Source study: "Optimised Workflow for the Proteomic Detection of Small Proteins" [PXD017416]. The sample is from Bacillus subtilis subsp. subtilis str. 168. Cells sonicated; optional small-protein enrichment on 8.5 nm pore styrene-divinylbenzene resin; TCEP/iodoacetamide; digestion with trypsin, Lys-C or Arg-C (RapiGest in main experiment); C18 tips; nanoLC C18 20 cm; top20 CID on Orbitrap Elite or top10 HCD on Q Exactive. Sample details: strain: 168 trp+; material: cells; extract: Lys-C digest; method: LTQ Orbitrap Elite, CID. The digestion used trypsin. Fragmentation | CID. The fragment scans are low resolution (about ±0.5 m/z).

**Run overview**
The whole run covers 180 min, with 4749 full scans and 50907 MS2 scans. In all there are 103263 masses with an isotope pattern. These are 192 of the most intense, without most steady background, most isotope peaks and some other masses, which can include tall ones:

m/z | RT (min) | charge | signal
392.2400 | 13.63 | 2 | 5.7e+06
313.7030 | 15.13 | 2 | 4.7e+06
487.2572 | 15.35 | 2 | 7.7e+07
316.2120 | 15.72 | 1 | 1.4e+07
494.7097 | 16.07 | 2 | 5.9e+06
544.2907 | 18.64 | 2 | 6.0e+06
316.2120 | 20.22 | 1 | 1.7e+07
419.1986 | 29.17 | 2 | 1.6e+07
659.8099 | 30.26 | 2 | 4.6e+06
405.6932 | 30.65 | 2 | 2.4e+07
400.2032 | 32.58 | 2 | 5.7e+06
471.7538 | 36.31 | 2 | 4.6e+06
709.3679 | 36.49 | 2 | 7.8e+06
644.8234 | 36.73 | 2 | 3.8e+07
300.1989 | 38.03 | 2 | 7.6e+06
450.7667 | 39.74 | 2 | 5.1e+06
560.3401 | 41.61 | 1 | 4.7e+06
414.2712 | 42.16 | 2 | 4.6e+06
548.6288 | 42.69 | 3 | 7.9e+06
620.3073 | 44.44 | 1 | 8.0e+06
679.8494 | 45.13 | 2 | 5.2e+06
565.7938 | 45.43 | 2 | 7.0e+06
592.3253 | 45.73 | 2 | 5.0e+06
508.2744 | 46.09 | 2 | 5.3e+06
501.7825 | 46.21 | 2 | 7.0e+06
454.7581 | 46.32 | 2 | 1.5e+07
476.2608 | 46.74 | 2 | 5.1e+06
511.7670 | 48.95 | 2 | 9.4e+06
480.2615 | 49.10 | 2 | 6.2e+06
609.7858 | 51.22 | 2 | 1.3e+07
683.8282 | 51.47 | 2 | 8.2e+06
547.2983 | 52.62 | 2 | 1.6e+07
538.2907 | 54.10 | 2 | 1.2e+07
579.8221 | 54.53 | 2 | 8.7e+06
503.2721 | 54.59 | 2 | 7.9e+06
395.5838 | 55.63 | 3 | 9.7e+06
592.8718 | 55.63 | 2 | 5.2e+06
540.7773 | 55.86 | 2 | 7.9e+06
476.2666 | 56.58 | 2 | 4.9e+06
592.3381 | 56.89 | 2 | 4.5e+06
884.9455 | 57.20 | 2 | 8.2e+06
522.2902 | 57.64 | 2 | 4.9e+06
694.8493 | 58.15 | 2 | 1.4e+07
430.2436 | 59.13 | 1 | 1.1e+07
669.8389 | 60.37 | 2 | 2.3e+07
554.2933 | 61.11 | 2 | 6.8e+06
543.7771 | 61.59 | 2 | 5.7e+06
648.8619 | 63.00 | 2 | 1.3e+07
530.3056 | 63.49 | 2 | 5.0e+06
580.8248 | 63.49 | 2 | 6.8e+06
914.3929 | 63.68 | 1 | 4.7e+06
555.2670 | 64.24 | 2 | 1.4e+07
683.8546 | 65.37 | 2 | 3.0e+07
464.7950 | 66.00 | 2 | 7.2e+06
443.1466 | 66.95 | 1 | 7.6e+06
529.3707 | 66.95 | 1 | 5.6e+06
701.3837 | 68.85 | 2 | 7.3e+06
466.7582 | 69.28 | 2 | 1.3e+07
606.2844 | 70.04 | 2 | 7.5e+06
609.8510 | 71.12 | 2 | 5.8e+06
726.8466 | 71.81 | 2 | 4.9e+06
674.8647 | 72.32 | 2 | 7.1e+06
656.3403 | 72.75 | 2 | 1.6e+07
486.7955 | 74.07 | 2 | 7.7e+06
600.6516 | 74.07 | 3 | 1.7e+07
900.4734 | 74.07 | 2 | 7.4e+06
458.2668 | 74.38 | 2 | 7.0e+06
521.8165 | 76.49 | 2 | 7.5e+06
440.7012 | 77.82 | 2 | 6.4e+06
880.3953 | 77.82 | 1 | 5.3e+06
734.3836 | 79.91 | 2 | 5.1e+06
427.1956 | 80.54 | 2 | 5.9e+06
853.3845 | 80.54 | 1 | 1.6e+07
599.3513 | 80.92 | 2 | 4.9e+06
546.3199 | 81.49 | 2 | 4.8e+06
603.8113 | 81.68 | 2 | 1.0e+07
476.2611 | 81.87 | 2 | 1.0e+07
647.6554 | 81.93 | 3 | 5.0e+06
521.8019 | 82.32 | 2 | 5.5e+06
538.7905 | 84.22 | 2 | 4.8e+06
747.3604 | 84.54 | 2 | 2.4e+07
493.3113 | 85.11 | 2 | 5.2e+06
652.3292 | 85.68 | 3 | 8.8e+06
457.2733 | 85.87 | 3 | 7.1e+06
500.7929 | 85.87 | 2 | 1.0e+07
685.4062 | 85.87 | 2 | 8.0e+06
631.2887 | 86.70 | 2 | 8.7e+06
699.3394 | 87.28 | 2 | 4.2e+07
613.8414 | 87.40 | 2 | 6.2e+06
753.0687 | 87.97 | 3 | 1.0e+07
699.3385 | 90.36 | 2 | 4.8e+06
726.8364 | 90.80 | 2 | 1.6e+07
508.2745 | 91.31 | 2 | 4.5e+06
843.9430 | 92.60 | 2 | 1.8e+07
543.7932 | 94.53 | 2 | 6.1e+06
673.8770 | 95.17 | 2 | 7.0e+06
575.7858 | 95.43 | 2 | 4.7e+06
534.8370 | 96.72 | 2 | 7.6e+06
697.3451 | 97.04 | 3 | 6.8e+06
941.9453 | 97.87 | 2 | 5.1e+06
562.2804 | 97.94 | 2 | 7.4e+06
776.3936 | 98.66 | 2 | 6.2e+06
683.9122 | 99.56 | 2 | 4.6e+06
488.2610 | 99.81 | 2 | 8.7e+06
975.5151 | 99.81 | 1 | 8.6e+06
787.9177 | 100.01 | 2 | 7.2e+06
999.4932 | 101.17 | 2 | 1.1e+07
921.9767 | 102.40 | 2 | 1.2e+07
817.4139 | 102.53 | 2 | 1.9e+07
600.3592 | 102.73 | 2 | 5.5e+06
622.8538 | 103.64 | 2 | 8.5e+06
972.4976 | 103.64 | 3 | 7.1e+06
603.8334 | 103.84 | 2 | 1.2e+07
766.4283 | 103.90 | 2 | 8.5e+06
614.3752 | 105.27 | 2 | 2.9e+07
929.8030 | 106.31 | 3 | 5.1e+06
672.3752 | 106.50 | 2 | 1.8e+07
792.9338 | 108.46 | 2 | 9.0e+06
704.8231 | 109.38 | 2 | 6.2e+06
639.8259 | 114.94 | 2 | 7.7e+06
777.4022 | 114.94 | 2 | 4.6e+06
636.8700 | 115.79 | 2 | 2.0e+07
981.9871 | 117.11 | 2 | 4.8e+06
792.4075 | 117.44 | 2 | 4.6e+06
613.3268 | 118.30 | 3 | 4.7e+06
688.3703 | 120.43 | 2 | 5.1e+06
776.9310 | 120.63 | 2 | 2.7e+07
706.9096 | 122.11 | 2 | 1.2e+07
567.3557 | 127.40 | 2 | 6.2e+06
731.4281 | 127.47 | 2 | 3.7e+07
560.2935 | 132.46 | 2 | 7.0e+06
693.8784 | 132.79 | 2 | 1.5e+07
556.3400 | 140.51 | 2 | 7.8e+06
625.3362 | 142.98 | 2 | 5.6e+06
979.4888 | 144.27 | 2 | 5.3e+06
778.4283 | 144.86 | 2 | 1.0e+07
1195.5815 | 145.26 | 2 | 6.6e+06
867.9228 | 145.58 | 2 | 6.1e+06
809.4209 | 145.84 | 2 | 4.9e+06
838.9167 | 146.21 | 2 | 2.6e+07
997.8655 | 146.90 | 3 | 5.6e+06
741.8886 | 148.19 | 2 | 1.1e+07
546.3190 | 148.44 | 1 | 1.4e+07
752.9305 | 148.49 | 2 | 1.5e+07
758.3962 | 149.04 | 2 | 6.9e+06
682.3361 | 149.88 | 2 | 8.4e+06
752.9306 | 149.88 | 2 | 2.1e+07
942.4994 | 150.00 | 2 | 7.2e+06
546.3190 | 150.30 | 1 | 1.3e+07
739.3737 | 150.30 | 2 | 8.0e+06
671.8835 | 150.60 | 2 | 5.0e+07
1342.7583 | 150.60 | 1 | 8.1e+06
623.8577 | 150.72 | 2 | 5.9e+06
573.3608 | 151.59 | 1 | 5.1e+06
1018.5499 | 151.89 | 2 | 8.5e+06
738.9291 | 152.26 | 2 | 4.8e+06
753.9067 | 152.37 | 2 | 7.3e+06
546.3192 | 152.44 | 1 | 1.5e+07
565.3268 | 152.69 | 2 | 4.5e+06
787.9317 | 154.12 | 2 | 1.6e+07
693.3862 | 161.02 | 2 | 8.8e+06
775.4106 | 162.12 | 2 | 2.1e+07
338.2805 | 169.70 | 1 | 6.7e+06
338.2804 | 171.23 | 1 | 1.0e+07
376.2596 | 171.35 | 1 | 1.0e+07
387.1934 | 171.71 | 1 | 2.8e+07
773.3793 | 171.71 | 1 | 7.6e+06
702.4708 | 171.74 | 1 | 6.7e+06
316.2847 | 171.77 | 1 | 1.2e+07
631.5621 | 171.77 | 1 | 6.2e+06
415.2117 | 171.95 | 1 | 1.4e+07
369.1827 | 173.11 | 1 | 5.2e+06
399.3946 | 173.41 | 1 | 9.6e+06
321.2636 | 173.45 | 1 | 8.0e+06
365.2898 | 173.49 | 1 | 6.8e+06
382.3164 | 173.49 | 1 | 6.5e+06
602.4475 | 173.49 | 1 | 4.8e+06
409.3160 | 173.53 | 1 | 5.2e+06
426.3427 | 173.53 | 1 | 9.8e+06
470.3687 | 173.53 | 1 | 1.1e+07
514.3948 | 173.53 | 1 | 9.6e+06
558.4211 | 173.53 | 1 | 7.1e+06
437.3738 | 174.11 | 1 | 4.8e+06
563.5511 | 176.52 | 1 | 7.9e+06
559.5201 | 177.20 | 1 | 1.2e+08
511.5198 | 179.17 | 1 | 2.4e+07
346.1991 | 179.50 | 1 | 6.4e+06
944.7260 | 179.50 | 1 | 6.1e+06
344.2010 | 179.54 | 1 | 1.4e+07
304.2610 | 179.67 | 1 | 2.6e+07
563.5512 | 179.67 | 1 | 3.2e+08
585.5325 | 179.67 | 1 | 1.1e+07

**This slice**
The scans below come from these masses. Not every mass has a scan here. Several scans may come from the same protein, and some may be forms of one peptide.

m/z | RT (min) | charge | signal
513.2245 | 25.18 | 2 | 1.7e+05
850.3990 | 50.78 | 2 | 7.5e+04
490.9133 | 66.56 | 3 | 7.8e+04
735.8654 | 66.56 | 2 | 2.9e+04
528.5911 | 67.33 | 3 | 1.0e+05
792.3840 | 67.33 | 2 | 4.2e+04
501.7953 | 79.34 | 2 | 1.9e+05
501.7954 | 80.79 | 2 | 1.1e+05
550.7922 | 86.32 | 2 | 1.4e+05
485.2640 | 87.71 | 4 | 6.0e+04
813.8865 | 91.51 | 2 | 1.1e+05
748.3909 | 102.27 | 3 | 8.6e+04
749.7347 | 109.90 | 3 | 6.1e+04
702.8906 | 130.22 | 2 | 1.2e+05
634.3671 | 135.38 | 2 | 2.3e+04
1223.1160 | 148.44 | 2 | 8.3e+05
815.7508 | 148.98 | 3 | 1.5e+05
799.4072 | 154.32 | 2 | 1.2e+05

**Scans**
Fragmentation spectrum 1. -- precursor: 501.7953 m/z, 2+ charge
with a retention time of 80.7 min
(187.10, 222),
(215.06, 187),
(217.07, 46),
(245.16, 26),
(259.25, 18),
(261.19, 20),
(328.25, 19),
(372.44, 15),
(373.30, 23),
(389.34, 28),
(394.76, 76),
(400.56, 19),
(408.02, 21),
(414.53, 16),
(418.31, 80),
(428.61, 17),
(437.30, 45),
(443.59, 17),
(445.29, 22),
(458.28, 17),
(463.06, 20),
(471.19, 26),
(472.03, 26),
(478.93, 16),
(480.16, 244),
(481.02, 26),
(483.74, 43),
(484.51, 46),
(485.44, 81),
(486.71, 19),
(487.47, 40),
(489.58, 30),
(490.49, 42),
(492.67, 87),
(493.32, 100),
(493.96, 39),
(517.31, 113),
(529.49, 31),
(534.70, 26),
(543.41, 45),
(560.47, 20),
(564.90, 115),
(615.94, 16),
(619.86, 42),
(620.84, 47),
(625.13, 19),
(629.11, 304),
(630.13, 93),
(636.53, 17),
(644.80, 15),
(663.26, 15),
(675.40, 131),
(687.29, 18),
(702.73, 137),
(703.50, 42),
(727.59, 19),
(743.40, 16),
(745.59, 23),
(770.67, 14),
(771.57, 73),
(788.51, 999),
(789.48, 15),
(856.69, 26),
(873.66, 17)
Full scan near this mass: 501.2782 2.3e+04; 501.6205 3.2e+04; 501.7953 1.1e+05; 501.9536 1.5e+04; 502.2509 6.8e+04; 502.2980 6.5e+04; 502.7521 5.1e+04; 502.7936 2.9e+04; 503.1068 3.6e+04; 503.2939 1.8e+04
Suggested sequence: TIIDK(+43.01)LEK - 0.85 / something else - 0.15
Marked peaks:
* 389.34 = y3 +LEK
* 675.40 = y5 +DK(+43.01)
* 788.51 = y6 +I
* 394.76 = y6²⁺
* 215.06 = b2 +TI
* 856.69 = b7
* 543.41 = y4-NH3
* 771.57 = y6-NH3
* 187.10 = a2
* 492.67 = precursor-H2O²⁺
* 789.48 = y6 13C

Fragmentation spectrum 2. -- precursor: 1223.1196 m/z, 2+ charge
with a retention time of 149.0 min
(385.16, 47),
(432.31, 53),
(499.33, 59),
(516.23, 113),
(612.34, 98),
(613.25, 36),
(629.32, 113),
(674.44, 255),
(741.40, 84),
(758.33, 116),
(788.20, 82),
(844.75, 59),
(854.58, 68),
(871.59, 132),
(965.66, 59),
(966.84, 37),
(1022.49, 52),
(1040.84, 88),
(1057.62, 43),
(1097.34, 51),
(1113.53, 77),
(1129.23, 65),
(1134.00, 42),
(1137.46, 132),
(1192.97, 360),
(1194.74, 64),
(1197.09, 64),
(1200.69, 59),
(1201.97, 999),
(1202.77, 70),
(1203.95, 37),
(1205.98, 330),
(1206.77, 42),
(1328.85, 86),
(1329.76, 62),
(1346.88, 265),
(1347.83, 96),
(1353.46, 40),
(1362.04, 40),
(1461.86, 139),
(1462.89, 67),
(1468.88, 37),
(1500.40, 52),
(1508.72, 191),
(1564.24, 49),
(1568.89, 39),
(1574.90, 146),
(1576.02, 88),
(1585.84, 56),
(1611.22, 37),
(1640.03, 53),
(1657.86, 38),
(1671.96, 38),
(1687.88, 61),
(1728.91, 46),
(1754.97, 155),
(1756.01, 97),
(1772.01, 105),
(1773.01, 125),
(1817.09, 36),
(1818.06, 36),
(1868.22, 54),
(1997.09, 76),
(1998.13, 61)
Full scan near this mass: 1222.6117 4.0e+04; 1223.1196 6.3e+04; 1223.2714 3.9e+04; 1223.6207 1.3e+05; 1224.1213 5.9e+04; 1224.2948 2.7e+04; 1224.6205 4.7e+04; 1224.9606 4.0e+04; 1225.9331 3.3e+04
Suggested sequence: (+43.01)-ETEILEILDENSRADLETIAK - 0.85 / something else - 0.15
Marked peaks:
* 432.31 = y4
* 674.44 = y6 +LE
* 1346.88 = y12
* 1461.86 = y13 +D
* 1574.90 = y14 +L
* 788.20 = y14²⁺
* 1687.88 = y15 +I
* 844.75 = y15²⁺
* 1817.09 = y16 +E
* 965.66 = y17²⁺ +L
* 1137.46 = y20²⁺ +TEI
* 516.23 = b4
* 629.32 = b5 +L
* 758.33 = b6 +E
* 871.59 = b7 +I
* 1585.84 = b13
* 1772.01 = b15 +AD
* 1328.85 = y12-H2O
* 385.16 = b3-H2O
* 499.33 = b4-NH3
* 612.34 = b5-NH3
* 741.40 = b6-NH3
* 1568.89 = b13-NH3
* 1640.03 = b14-NH3
* 1754.97 = b15-NH3
* 1997.09 = b17-NH3
* 613.25 = b5-NH3 13C
* 1347.83 = y12 13C
* 1462.89 = y13 13C
* 1576.02 = y14 13C
* 1756.01 = b15-NH3 13C
* 1773.01 = b15 13C
* 1818.06 = y16 13C
* 1998.13 = b17-NH3 13C

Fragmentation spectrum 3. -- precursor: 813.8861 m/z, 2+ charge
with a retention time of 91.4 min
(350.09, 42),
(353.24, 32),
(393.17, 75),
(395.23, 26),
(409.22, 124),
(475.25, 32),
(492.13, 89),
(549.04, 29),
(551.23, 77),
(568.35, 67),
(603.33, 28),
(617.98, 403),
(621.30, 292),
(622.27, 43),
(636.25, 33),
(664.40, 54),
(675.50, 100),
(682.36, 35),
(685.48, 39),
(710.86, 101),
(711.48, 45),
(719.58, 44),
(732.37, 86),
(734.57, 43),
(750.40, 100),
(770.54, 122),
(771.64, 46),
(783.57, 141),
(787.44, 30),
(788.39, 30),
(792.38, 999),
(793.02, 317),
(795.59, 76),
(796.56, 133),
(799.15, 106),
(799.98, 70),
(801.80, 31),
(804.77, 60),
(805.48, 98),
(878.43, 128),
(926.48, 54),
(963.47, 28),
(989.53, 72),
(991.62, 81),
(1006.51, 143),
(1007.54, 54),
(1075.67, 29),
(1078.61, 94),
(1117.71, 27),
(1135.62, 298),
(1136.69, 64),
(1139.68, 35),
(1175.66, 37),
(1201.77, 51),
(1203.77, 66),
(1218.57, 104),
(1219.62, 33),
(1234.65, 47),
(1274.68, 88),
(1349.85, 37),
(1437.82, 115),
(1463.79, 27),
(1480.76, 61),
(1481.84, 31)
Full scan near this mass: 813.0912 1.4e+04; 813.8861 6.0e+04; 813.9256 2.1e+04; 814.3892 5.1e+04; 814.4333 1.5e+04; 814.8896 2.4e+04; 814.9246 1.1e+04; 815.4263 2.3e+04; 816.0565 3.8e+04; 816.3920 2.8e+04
Suggested sequence: (+43.01)-YADVGSLKEPDFDK - 0.85 / something else - 0.15
Marked peaks:
* 409.22 = y3 +FDK
* 621.30 = y5 +PD
* 750.40 = y6 +E
* 878.43 = y7 +K
* 991.62 = y8 +L
* 1078.61 = y9 +S
* 1135.62 = y10 +G
* 568.35 = y10²⁺
* 1234.65 = y11 +V
* 617.98 = y11²⁺
* 675.50 = y12²⁺ +D
* 710.86 = y13²⁺ +A
* 393.17 = b3 +(+43.01)-YAD
* 492.13 = b4 +V
* 636.25 = b6 +GS
* 1006.51 = b9 +LKE
* 1218.57 = b11 +PD
* 1480.76 = b13 +FD
* 603.33 = y5-H2O
* 1117.71 = y10-H2O
* 475.25 = b4-NH3
* 989.53 = b9-NH3
* 1463.79 = b13-NH3
* 622.27 = y5 13C
* 1007.54 = b9 13C
* 1136.69 = y10 13C
* 1219.62 = b11 13C
* 1481.84 = b13 13C

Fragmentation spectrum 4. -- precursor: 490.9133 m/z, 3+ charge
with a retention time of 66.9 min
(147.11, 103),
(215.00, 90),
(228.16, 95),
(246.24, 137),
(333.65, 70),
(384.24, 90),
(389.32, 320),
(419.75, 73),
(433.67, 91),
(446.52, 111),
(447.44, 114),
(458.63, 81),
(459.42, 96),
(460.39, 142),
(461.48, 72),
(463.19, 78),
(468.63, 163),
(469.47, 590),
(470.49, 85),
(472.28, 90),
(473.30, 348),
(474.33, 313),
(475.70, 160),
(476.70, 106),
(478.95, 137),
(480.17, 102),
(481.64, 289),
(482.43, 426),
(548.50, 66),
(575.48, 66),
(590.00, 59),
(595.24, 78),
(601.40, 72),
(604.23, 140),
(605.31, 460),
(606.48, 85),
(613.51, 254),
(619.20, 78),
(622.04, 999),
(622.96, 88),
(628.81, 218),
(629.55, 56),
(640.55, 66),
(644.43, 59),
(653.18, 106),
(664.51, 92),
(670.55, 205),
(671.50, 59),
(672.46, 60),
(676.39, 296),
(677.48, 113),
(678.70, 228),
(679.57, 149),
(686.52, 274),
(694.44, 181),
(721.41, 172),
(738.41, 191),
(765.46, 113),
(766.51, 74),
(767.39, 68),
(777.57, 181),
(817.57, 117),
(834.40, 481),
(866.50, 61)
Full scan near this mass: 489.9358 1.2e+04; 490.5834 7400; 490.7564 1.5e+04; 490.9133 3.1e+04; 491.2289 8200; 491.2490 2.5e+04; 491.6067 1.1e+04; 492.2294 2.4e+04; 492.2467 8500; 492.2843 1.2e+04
Suggested sequence: VDGHEGVTAMIDVK - 0.99
Marked peaks:
* 147.11 = y1 +K
* 246.24 = y2 +V
* 474.33 = y4 +ID
* 605.31 = y5 +M
* 676.39 = y6 +A
* 777.57 = y7 +T
* 389.32 = y7²⁺
* 628.81 = y12²⁺
* 686.52 = y13²⁺ +D
* 595.24 = b6
* 694.44 = b7 +V
* 866.50 = b9 +TA
* 433.67 = b9²⁺
* 613.51 = b12²⁺ +MID
* 228.16 = y2-H2O
* 606.48 = y5 13C
* 677.48 = y6 13C

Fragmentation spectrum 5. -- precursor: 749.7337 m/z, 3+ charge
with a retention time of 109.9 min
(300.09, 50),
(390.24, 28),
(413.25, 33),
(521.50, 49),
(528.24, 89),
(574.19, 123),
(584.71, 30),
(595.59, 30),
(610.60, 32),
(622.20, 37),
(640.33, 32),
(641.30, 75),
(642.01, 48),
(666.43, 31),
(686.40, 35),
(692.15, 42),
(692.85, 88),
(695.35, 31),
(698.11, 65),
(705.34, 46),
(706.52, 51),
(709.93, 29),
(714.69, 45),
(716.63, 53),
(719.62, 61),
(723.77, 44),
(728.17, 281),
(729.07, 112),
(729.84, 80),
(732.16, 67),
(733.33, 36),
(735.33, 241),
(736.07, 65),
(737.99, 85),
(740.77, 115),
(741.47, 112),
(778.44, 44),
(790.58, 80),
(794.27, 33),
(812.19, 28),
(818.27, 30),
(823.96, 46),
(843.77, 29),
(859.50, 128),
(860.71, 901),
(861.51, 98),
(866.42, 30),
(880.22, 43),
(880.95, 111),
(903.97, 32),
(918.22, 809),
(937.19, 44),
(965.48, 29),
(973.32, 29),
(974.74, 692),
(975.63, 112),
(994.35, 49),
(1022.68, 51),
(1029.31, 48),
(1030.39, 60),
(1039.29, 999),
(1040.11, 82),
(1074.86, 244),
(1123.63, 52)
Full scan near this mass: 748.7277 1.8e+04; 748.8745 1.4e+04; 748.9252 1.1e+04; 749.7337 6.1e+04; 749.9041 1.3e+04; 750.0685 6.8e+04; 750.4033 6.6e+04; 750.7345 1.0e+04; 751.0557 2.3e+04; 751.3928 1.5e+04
Suggested sequence: VAELDPDLIIISARQSESYK - 0.99
Marked peaks:
* 741.47 = y6
* 698.11 = y12²⁺
* 812.19 = y14²⁺ +DL
* 860.71 = y15²⁺ +P
* 574.19 = y15³⁺
* 918.22 = y16²⁺ +D
* 974.74 = y17²⁺ +L
* 1039.29 = y18²⁺ +E
* 1074.86 = y19²⁺ +A
* 413.25 = b4
* 528.24 = b5 +D
* 818.27 = b15²⁺

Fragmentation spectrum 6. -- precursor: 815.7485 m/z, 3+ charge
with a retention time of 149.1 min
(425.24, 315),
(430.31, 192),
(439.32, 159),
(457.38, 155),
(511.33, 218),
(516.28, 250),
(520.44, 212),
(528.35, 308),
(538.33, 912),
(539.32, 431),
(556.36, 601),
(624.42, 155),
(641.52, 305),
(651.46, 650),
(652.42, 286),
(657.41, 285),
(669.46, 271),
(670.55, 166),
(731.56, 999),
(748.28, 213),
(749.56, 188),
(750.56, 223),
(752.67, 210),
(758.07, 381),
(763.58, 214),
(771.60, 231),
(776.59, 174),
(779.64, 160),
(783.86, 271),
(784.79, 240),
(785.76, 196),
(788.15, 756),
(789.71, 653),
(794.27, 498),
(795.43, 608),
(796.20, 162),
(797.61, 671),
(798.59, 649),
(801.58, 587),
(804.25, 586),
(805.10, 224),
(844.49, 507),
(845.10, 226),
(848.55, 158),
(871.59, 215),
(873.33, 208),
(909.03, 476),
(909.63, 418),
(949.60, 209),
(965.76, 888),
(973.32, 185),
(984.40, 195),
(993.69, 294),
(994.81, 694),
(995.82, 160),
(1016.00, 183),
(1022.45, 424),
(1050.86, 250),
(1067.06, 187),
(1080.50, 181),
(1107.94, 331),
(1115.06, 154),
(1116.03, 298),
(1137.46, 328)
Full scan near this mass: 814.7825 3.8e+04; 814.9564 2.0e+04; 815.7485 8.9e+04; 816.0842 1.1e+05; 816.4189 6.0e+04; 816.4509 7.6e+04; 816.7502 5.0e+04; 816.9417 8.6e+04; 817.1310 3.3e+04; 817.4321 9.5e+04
Suggested sequence: (+43.01)-ETEILEILDENSRADLETIAK - 0.35 / something else - 0.65
Marked peaks:
* 731.56 = y13²⁺
* 788.15 = y14²⁺ +L
* 844.49 = y15²⁺ +I
* 909.03 = y16²⁺ +E
* 965.76 = y17²⁺ +L
* 1022.45 = y18²⁺ +I
* 1137.46 = y20²⁺ +TE
* 516.28 = b4
* 871.59 = b7 +LEI
* 984.40 = b8 +L
* 657.41 = y6-NH3

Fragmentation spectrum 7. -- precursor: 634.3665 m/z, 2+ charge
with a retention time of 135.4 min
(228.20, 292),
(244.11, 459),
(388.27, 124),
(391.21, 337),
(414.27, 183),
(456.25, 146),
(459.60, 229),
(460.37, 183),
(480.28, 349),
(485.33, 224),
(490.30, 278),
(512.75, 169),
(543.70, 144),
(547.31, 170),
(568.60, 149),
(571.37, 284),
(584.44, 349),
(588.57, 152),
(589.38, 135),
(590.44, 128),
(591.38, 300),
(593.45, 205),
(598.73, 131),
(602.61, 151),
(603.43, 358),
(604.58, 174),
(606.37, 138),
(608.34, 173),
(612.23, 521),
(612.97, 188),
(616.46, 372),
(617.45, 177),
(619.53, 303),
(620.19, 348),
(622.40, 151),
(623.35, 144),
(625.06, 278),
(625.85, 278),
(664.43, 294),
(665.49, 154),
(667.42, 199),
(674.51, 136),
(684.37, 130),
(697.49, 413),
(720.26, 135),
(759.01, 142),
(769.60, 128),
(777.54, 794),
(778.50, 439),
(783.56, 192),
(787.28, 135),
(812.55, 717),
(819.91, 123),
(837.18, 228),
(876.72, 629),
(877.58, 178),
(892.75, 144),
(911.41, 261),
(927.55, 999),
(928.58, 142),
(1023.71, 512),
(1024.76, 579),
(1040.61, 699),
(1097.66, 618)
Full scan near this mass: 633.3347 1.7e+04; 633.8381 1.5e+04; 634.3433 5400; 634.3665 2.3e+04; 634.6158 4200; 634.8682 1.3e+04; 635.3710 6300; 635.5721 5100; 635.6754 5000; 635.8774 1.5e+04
Suggested sequence: (+57.02)-LGLDDIVAGLPK - 0.80 / something else - 0.20
Marked peaks:
* 244.11 = y2 +PK
* 414.27 = y4 +GL
* 485.33 = y5 +A
* 584.44 = y6 +V
* 697.49 = y7 +I
* 812.55 = y8 +D
* 927.55 = y9 +D
* 1040.61 = y10 +L
* 1097.66 = y11 +G
* 228.20 = b2 +(+57.02)-LG
* 456.25 = b4 +LD
* 571.37 = b5 +D
* 684.37 = b6 +I
* 783.56 = b7 +V
* 911.41 = b9 +AG
* 1024.76 = b10 +L
* 928.58 = y9 13C

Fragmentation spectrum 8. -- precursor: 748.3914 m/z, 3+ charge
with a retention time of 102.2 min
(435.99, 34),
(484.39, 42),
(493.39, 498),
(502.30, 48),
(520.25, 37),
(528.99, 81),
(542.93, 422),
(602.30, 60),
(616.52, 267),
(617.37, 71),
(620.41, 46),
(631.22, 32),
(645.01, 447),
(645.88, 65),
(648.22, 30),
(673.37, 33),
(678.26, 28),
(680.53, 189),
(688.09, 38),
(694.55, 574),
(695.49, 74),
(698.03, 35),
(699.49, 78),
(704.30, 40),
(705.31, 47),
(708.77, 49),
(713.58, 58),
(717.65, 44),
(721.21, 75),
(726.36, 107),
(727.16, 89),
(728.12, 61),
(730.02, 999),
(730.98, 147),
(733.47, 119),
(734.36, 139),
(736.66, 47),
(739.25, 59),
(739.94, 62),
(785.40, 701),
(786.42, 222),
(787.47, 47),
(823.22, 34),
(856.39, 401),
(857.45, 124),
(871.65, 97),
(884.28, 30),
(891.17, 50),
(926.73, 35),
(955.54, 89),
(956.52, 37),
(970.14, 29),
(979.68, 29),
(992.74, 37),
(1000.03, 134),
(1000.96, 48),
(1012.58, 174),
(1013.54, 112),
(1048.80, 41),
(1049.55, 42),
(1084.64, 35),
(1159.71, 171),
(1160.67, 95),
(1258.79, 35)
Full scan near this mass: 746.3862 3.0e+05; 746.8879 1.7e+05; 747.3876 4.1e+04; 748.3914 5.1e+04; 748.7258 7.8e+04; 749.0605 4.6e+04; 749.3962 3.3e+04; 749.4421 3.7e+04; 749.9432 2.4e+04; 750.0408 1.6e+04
Suggested sequence: (+43.01)-SRYGLIHDVFGVAPADQNIK - 0.70 / something else - 0.30
Marked peaks:
* 502.30 = y4
* 785.40 = y7 +PAD
* 856.39 = y8 +A
* 955.54 = y9 +V
* 1012.58 = y10 +G
* 1159.71 = y11 +F
* 1258.79 = y12 +V
* 620.41 = b5
* 733.47 = b6 +I
* 493.39 = b8²⁺ +HD
* 1084.64 = b9 +V
* 616.52 = b10²⁺ +F
* 645.01 = b11²⁺ +G
* 694.55 = b12²⁺ +V
* 730.02 = b13²⁺ +A
* 871.65 = b16²⁺ +PAD
* 602.30 = b5-H2O
* 542.93 = b9²⁺ or b15³⁺
* 786.42 = y7 13C
* 857.45 = y8 13C
* 956.52 = y9 13C
* 1013.54 = y10 13C
* 1160.67 = y11 13C

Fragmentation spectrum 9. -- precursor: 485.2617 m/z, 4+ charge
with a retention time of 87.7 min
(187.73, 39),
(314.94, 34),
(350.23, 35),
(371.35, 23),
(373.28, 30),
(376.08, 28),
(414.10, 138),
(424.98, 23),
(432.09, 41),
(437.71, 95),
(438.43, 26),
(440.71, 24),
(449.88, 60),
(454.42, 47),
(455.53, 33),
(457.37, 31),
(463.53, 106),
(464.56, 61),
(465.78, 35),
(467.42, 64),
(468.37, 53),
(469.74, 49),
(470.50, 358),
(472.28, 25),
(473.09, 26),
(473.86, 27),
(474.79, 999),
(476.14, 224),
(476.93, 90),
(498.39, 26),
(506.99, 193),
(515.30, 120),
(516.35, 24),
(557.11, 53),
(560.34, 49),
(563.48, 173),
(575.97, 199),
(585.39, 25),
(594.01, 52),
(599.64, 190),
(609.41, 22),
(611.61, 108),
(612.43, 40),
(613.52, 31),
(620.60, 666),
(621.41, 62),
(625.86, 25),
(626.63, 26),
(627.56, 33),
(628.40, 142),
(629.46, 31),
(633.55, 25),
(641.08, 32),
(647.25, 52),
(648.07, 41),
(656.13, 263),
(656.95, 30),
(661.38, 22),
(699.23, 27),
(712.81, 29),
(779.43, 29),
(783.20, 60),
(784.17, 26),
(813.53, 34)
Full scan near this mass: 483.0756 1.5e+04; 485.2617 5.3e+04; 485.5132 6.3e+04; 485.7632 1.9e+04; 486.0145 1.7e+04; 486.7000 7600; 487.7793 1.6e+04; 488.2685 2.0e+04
Suggested sequence: (+43.01)-VKDELANIDHSIADVKK - 0.75 / VK(+43.01)DELANIDHSIADVKK - 0.10 / something else - 0.15
Marked peaks (first sequence):
* 560.34 = y5
* 506.99 = y9²⁺
* 563.48 = y10²⁺ +I
* 620.60 = y11²⁺ +N
* 414.10 = y11³⁺
* 656.13 = y12²⁺ +A
* 437.71 = y12³⁺
* 599.64 = y16³⁺
* 515.30 = b4
* 628.40 = b5 +L
* 699.23 = b6 +A
* 813.53 = b7 +N
* 463.53 = b8²⁺ +I
* 516.35 = b4 13C
* 629.46 = b5 13C

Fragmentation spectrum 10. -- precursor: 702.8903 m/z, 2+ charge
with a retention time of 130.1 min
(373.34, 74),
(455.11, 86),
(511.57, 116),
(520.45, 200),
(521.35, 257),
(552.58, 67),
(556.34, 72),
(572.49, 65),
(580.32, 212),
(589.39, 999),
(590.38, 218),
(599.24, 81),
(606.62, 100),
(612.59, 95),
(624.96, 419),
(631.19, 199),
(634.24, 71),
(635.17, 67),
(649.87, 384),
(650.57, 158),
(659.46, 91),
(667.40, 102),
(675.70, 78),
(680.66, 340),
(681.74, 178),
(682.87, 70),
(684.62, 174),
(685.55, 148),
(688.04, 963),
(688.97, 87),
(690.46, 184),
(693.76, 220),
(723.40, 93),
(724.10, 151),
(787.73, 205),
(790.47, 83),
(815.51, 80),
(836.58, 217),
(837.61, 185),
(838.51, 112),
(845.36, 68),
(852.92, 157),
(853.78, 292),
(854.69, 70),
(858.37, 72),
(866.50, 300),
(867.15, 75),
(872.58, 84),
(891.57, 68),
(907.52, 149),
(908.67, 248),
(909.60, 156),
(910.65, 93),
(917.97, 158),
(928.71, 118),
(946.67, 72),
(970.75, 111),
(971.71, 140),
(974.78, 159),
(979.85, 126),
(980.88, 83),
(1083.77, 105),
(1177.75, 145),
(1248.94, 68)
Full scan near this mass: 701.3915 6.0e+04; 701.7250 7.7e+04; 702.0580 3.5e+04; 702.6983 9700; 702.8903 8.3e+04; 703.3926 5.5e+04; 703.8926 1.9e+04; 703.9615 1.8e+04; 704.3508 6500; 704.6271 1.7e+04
Suggested sequence: (+43.01)-IAPTIYLGVDTAK - 0.85 / something else - 0.15
Marked peaks:
* 866.50 = y8
* 1177.75 = y11 +PTI
* 589.39 = y11²⁺
* 624.96 = y12²⁺ +A
* 815.51 = b7
* 872.58 = b8 +G
* 971.71 = b9 +V
* 572.49 = y6-H2O
* 521.35 = b5-H2O
* 693.76 = precursor-H2O²⁺

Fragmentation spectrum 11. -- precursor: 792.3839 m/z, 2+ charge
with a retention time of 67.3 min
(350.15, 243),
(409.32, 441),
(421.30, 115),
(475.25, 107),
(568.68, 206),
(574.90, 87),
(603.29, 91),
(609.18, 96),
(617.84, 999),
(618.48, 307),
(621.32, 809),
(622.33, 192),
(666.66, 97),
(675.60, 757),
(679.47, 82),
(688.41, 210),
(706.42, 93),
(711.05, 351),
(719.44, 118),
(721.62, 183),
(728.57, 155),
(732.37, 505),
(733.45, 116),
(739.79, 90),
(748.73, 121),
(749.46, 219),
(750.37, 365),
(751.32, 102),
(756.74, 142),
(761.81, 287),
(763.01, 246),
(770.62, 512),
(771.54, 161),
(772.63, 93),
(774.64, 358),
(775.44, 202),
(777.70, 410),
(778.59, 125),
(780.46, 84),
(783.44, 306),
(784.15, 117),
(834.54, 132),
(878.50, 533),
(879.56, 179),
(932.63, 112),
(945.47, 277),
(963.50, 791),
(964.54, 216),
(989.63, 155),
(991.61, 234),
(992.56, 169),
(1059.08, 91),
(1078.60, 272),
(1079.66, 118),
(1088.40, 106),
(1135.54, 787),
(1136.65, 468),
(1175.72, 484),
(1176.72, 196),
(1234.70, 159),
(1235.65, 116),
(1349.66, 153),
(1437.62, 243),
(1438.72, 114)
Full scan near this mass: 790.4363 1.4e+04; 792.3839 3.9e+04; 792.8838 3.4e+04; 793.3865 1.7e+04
Against scan 3, this peptide measures about 43.00 Da lighter. Recurring here: that scan's y7, y8, y9, y10, y11, y11²⁺, y12²⁺ and y13²⁺. Shifted by that mass: scan 3's b3 to 350.15, b9 to 963.50, b11 to 1175.72, b13 to 1437.62.
Suggested sequence: YADVGSLKEPDFDK - 0.99
Marked peaks:
* 409.32 = y3 +FDK
* 621.32 = y5 +PD
* 750.37 = y6 +E
* 878.50 = y7 +K
* 991.61 = y8 +L
* 1078.60 = y9 +S
* 1135.54 = y10 +G
* 1234.70 = y11 +V
* 617.84 = y11²⁺
* 1349.66 = y12 +D
* 675.60 = y12²⁺
* 711.05 = y13²⁺ +A
* 350.15 = b3 +YAD
* 706.42 = b7
* 834.54 = b8 +K
* 963.50 = b9 +E
* 1175.72 = b11 +PD
* 1437.62 = b13 +FD
* 719.44 = b13²⁺
* 603.29 = y5-H2O
* 732.37 = y6-H2O
* 688.41 = b7-H2O
* 945.47 = b9-H2O
* 421.30 = a4
* 783.44 = precursor-H2O²⁺
* 622.33 = y5 13C
* 733.45 = y6-H2O 13C
* 751.32 = y6 13C
* 879.56 = y7 13C
* 964.54 = b9 13C
* 992.56 = y8 13C
* 1079.66 = y9 13C
* 1136.65 = y10 13C
* 1176.72 = b11 13C
* 1235.65 = y11 13C
* 1438.72 = b13 13C

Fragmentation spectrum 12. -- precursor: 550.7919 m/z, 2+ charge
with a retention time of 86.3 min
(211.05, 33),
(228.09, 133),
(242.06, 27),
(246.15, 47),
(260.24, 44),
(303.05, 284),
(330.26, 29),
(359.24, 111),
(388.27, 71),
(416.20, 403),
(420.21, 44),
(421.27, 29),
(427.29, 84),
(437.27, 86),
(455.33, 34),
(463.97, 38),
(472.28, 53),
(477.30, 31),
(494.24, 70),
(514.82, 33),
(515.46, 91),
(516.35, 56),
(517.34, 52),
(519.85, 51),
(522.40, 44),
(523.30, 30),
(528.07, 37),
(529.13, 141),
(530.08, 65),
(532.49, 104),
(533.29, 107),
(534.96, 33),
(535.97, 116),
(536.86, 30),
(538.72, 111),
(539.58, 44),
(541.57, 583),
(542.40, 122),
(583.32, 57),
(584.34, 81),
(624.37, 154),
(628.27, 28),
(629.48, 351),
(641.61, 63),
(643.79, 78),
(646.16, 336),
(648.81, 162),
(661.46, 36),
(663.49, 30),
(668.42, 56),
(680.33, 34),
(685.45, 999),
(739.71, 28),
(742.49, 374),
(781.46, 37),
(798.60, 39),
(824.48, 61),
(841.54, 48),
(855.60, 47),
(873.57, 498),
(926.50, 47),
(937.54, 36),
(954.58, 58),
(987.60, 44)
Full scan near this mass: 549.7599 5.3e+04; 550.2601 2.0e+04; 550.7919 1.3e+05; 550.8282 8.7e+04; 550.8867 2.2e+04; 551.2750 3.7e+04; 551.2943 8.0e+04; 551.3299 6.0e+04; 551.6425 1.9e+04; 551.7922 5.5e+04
Suggested sequence: (+43.01)-MAGIPVNEVK - 0.90
Marked peaks:
* 685.45 = y6
* 798.60 = y7 +I
* 303.05 = b3 +(+43.01)-MAG
* 416.20 = b4 +I
* 954.58 = b9
* 472.28 = y4-NH3
* 668.42 = y6-NH3
* 781.46 = y7-NH3
* 937.54 = b9-NH3
* 388.27 = a4
* 584.34 = a6
* 228.09 = b2-H2O or y2-H2O
* 541.57 = precursor-H2O²⁺

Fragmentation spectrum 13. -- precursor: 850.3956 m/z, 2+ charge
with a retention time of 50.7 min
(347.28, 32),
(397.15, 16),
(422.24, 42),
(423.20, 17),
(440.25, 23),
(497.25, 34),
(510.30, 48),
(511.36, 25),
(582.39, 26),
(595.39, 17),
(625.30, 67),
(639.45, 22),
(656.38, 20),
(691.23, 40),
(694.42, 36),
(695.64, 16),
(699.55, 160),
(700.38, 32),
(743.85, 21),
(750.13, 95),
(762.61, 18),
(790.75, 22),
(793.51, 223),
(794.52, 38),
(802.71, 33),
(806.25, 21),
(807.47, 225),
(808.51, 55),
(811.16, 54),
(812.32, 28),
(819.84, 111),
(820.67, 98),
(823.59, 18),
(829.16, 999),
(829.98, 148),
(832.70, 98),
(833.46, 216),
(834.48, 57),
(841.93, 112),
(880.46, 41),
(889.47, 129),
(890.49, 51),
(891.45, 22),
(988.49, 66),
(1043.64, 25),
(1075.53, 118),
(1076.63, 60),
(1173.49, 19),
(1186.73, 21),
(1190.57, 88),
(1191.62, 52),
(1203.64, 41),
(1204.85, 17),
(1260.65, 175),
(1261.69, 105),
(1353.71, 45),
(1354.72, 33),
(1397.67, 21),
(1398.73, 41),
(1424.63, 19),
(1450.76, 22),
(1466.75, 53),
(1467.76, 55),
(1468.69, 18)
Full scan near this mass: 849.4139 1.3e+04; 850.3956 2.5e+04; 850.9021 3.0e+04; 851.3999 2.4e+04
Suggested sequence: (+43.01)-ASTHGQSVSYEYISK - 0.85 / something else - 0.15
Marked peaks:
* 347.28 = y3 +ISK
* 510.30 = y4 +Y
* 639.45 = y5 +E
* 889.47 = y7 +SY
* 988.49 = y8 +V
* 1075.53 = y9 +S
* 1203.64 = y10 +Q
* 1260.65 = y11 +G
* 1397.67 = y12 +H
* 699.55 = y12²⁺
* 750.13 = y13²⁺ +T
* 440.25 = b4
* 497.25 = b5 +G
* 625.30 = b6 +Q
* 1190.57 = b11
* 1353.71 = b12 +Y
* 1466.75 = b13 +I
* 422.24 = b4-H2O
* 694.42 = b7-H2O
* 880.46 = b9-H2O
* 1173.49 = b11-NH3
* 793.51 = y14²⁺ or b8-H2O
* 890.49 = y7 13C
* 1076.63 = y9 13C
* 1191.62 = b11 13C
* 1261.69 = y11 13C
* 1354.72 = b12 13C
* 1467.76 = b13 13C

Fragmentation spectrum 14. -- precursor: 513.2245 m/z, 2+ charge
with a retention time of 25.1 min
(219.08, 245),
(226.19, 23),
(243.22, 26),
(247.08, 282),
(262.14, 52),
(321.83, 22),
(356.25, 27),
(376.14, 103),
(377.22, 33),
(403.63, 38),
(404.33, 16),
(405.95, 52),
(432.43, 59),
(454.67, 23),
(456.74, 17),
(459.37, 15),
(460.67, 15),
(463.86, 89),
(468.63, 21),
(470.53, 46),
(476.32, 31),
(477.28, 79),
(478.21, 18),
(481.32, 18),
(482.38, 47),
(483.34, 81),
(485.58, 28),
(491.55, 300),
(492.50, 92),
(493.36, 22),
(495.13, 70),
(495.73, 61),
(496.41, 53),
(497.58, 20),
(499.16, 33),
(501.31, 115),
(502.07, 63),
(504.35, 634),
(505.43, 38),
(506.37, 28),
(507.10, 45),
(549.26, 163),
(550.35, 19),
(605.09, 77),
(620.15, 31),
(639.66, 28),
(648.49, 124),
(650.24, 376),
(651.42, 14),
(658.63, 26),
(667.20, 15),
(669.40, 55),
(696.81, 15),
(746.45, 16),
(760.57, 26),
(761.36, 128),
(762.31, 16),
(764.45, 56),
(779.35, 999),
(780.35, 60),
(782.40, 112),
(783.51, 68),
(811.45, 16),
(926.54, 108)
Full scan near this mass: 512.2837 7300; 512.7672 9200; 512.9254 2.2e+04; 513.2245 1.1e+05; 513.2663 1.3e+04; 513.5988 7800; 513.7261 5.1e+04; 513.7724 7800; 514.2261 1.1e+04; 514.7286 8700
Suggested sequence: VFETGDDDK - 0.99
Marked peaks:
* 262.14 = y2 +DK
* 549.26 = y5 +GDD
* 650.24 = y6 +T
* 779.35 = y7 +E
* 926.54 = y8 +F
* 463.86 = y8²⁺
* 247.08 = b2 +VF
* 376.14 = b3 +E
* 477.28 = b4 +T
* 764.45 = b7 +GDD
* 761.36 = y7-H2O
* 219.08 = a2
* 504.35 = precursor-H2O²⁺
* 478.21 = b4 13C
* 550.35 = y5 13C
* 651.42 = y6 13C
* 780.35 = y7 13C

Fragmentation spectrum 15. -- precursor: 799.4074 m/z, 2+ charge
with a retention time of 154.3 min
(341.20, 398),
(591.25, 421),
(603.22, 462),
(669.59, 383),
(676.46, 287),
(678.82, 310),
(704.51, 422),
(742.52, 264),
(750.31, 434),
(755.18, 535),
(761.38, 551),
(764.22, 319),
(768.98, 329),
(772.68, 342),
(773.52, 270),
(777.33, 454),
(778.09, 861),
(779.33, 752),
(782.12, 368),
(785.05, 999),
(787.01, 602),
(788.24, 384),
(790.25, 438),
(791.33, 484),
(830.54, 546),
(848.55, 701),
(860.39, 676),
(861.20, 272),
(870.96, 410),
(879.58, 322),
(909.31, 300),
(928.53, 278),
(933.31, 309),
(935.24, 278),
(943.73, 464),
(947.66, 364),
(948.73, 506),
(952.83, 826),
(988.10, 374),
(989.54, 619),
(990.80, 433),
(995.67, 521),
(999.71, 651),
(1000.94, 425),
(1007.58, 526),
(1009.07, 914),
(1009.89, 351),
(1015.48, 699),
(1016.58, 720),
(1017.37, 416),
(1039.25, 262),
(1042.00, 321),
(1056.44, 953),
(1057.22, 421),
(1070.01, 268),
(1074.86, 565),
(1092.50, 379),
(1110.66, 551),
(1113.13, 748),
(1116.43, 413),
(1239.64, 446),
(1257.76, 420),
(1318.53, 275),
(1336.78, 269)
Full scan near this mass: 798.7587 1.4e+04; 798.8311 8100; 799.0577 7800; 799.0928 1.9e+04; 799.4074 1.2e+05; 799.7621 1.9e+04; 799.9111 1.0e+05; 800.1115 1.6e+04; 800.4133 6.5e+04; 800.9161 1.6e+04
Suggested sequence: (+43.01)-VVVFDFGSLDTLDK - 0.85 / something else - 0.15
Marked peaks:
* 591.25 = y5
* 704.51 = y6 +L
* 791.33 = y7 +S
* 848.55 = y8 +G
* 995.67 = y9 +F
* 1110.66 = y10 +D
* 1257.76 = y11 +F
* 341.20 = b3 +(+43.01)-VVV
* 603.22 = b5 +FD
* 750.31 = b6 +F
* 1007.58 = b9 +GSL
* 1336.78 = b12 +DTL
* 1318.53 = b12-H2O
* 790.25 = precursor-H2O²⁺

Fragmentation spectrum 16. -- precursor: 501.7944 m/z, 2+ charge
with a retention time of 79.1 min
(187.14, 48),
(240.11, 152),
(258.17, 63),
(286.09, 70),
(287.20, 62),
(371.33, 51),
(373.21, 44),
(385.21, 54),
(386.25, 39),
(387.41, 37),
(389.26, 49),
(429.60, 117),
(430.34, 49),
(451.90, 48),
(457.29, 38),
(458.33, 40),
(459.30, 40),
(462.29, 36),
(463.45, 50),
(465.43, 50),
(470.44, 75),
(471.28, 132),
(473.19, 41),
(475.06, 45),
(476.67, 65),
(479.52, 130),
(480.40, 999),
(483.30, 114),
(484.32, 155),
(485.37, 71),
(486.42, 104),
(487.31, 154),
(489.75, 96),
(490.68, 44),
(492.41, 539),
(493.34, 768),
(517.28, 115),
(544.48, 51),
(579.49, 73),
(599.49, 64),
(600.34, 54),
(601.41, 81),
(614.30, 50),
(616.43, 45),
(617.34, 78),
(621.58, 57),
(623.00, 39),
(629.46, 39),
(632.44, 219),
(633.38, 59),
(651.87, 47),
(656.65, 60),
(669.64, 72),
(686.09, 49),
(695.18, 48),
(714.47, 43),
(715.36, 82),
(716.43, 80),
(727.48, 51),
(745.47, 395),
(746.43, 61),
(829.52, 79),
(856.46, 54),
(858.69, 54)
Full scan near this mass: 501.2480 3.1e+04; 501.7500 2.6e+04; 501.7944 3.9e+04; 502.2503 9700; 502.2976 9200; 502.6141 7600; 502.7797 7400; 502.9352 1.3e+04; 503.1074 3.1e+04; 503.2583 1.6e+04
Suggested sequence: (+43.01)-TIIDKLEK - 0.80 / something else - 0.20
Marked peaks:
* 389.26 = y3 +LEK
* 517.28 = y4 +K
* 632.44 = y5 +D
* 745.47 = y6 +I
* 858.69 = y7 +I
* 486.42 = b4
* 856.46 = b7 +KLE
* 240.11 = b2-H2O
* 492.41 = precursor-H2O²⁺
* 633.38 = y5 13C
* 746.43 = y6 13C

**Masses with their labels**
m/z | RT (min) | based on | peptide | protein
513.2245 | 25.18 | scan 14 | VFETGDDDK | yugG
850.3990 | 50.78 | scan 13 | (+43.01)-ASTHGQSVSYEYISK | yclQ
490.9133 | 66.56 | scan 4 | VDGHEGVTAMIDVK | yugG
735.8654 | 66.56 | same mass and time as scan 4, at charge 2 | VDGHEGVTAMIDVK | yugG
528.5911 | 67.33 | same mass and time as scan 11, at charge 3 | YADVGSLKEPDFDK | yclQ
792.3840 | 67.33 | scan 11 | YADVGSLKEPDFDK | yclQ
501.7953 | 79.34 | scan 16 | (+43.01)-TIIDKLEK (uncertain) | yugG, if the peptide is right
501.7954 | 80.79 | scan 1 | TIIDK(+43.01)LEK | yugG
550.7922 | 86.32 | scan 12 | (+43.01)-MAGIPVNEVK | yugG
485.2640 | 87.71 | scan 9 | (+43.01)-VKDELANIDHSIADVKK (site uncertain) | yclQ
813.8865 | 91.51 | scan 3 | (+43.01)-YADVGSLKEPDFDK | yclQ
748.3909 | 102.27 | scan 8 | (+43.01)-SRYGLIHDVFGVAPADQNIK (uncertain) | yclQ, if the peptide is right
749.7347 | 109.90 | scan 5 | VAELDPDLIIISARQSESYK | yclQ
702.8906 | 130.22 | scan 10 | (+43.01)-IAPTIYLGVDTAK | yclQ
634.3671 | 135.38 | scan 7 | (+57.02)-LGLDDIVAGLPK (uncertain) | yclQ, if the peptide is right
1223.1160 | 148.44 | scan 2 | (+43.01)-ETEILEILDENSRADLETIAK | yugG
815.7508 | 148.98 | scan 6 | (+43.01)-ETEILEILDENSRADLETIAK (only a guess) | yugG, if the peptide is right
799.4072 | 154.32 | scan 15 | (+43.01)-VVVFDFGSLDTLDK | yclQ

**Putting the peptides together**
- Scans 1, 2, 4, 12 and 14: 5 peptides of Uncharacterized HTH-type transcriptional regulator YugG (yugG, O05236). These scans cover residues 7-45, 61-74 and 152-160 of its 166 residues. Scans 6 and 16 may belong here too.
- Scans 3, 5, 9, 10, 11, 13 and 15: 6 peptides of Petrobactin-binding protein YclQ (yclQ, P94421). These scans cover residues 57-70, 97-130, 135-147, 169-185 and 231-245 of its 317 residues. Scans 7 and 8 may belong here too.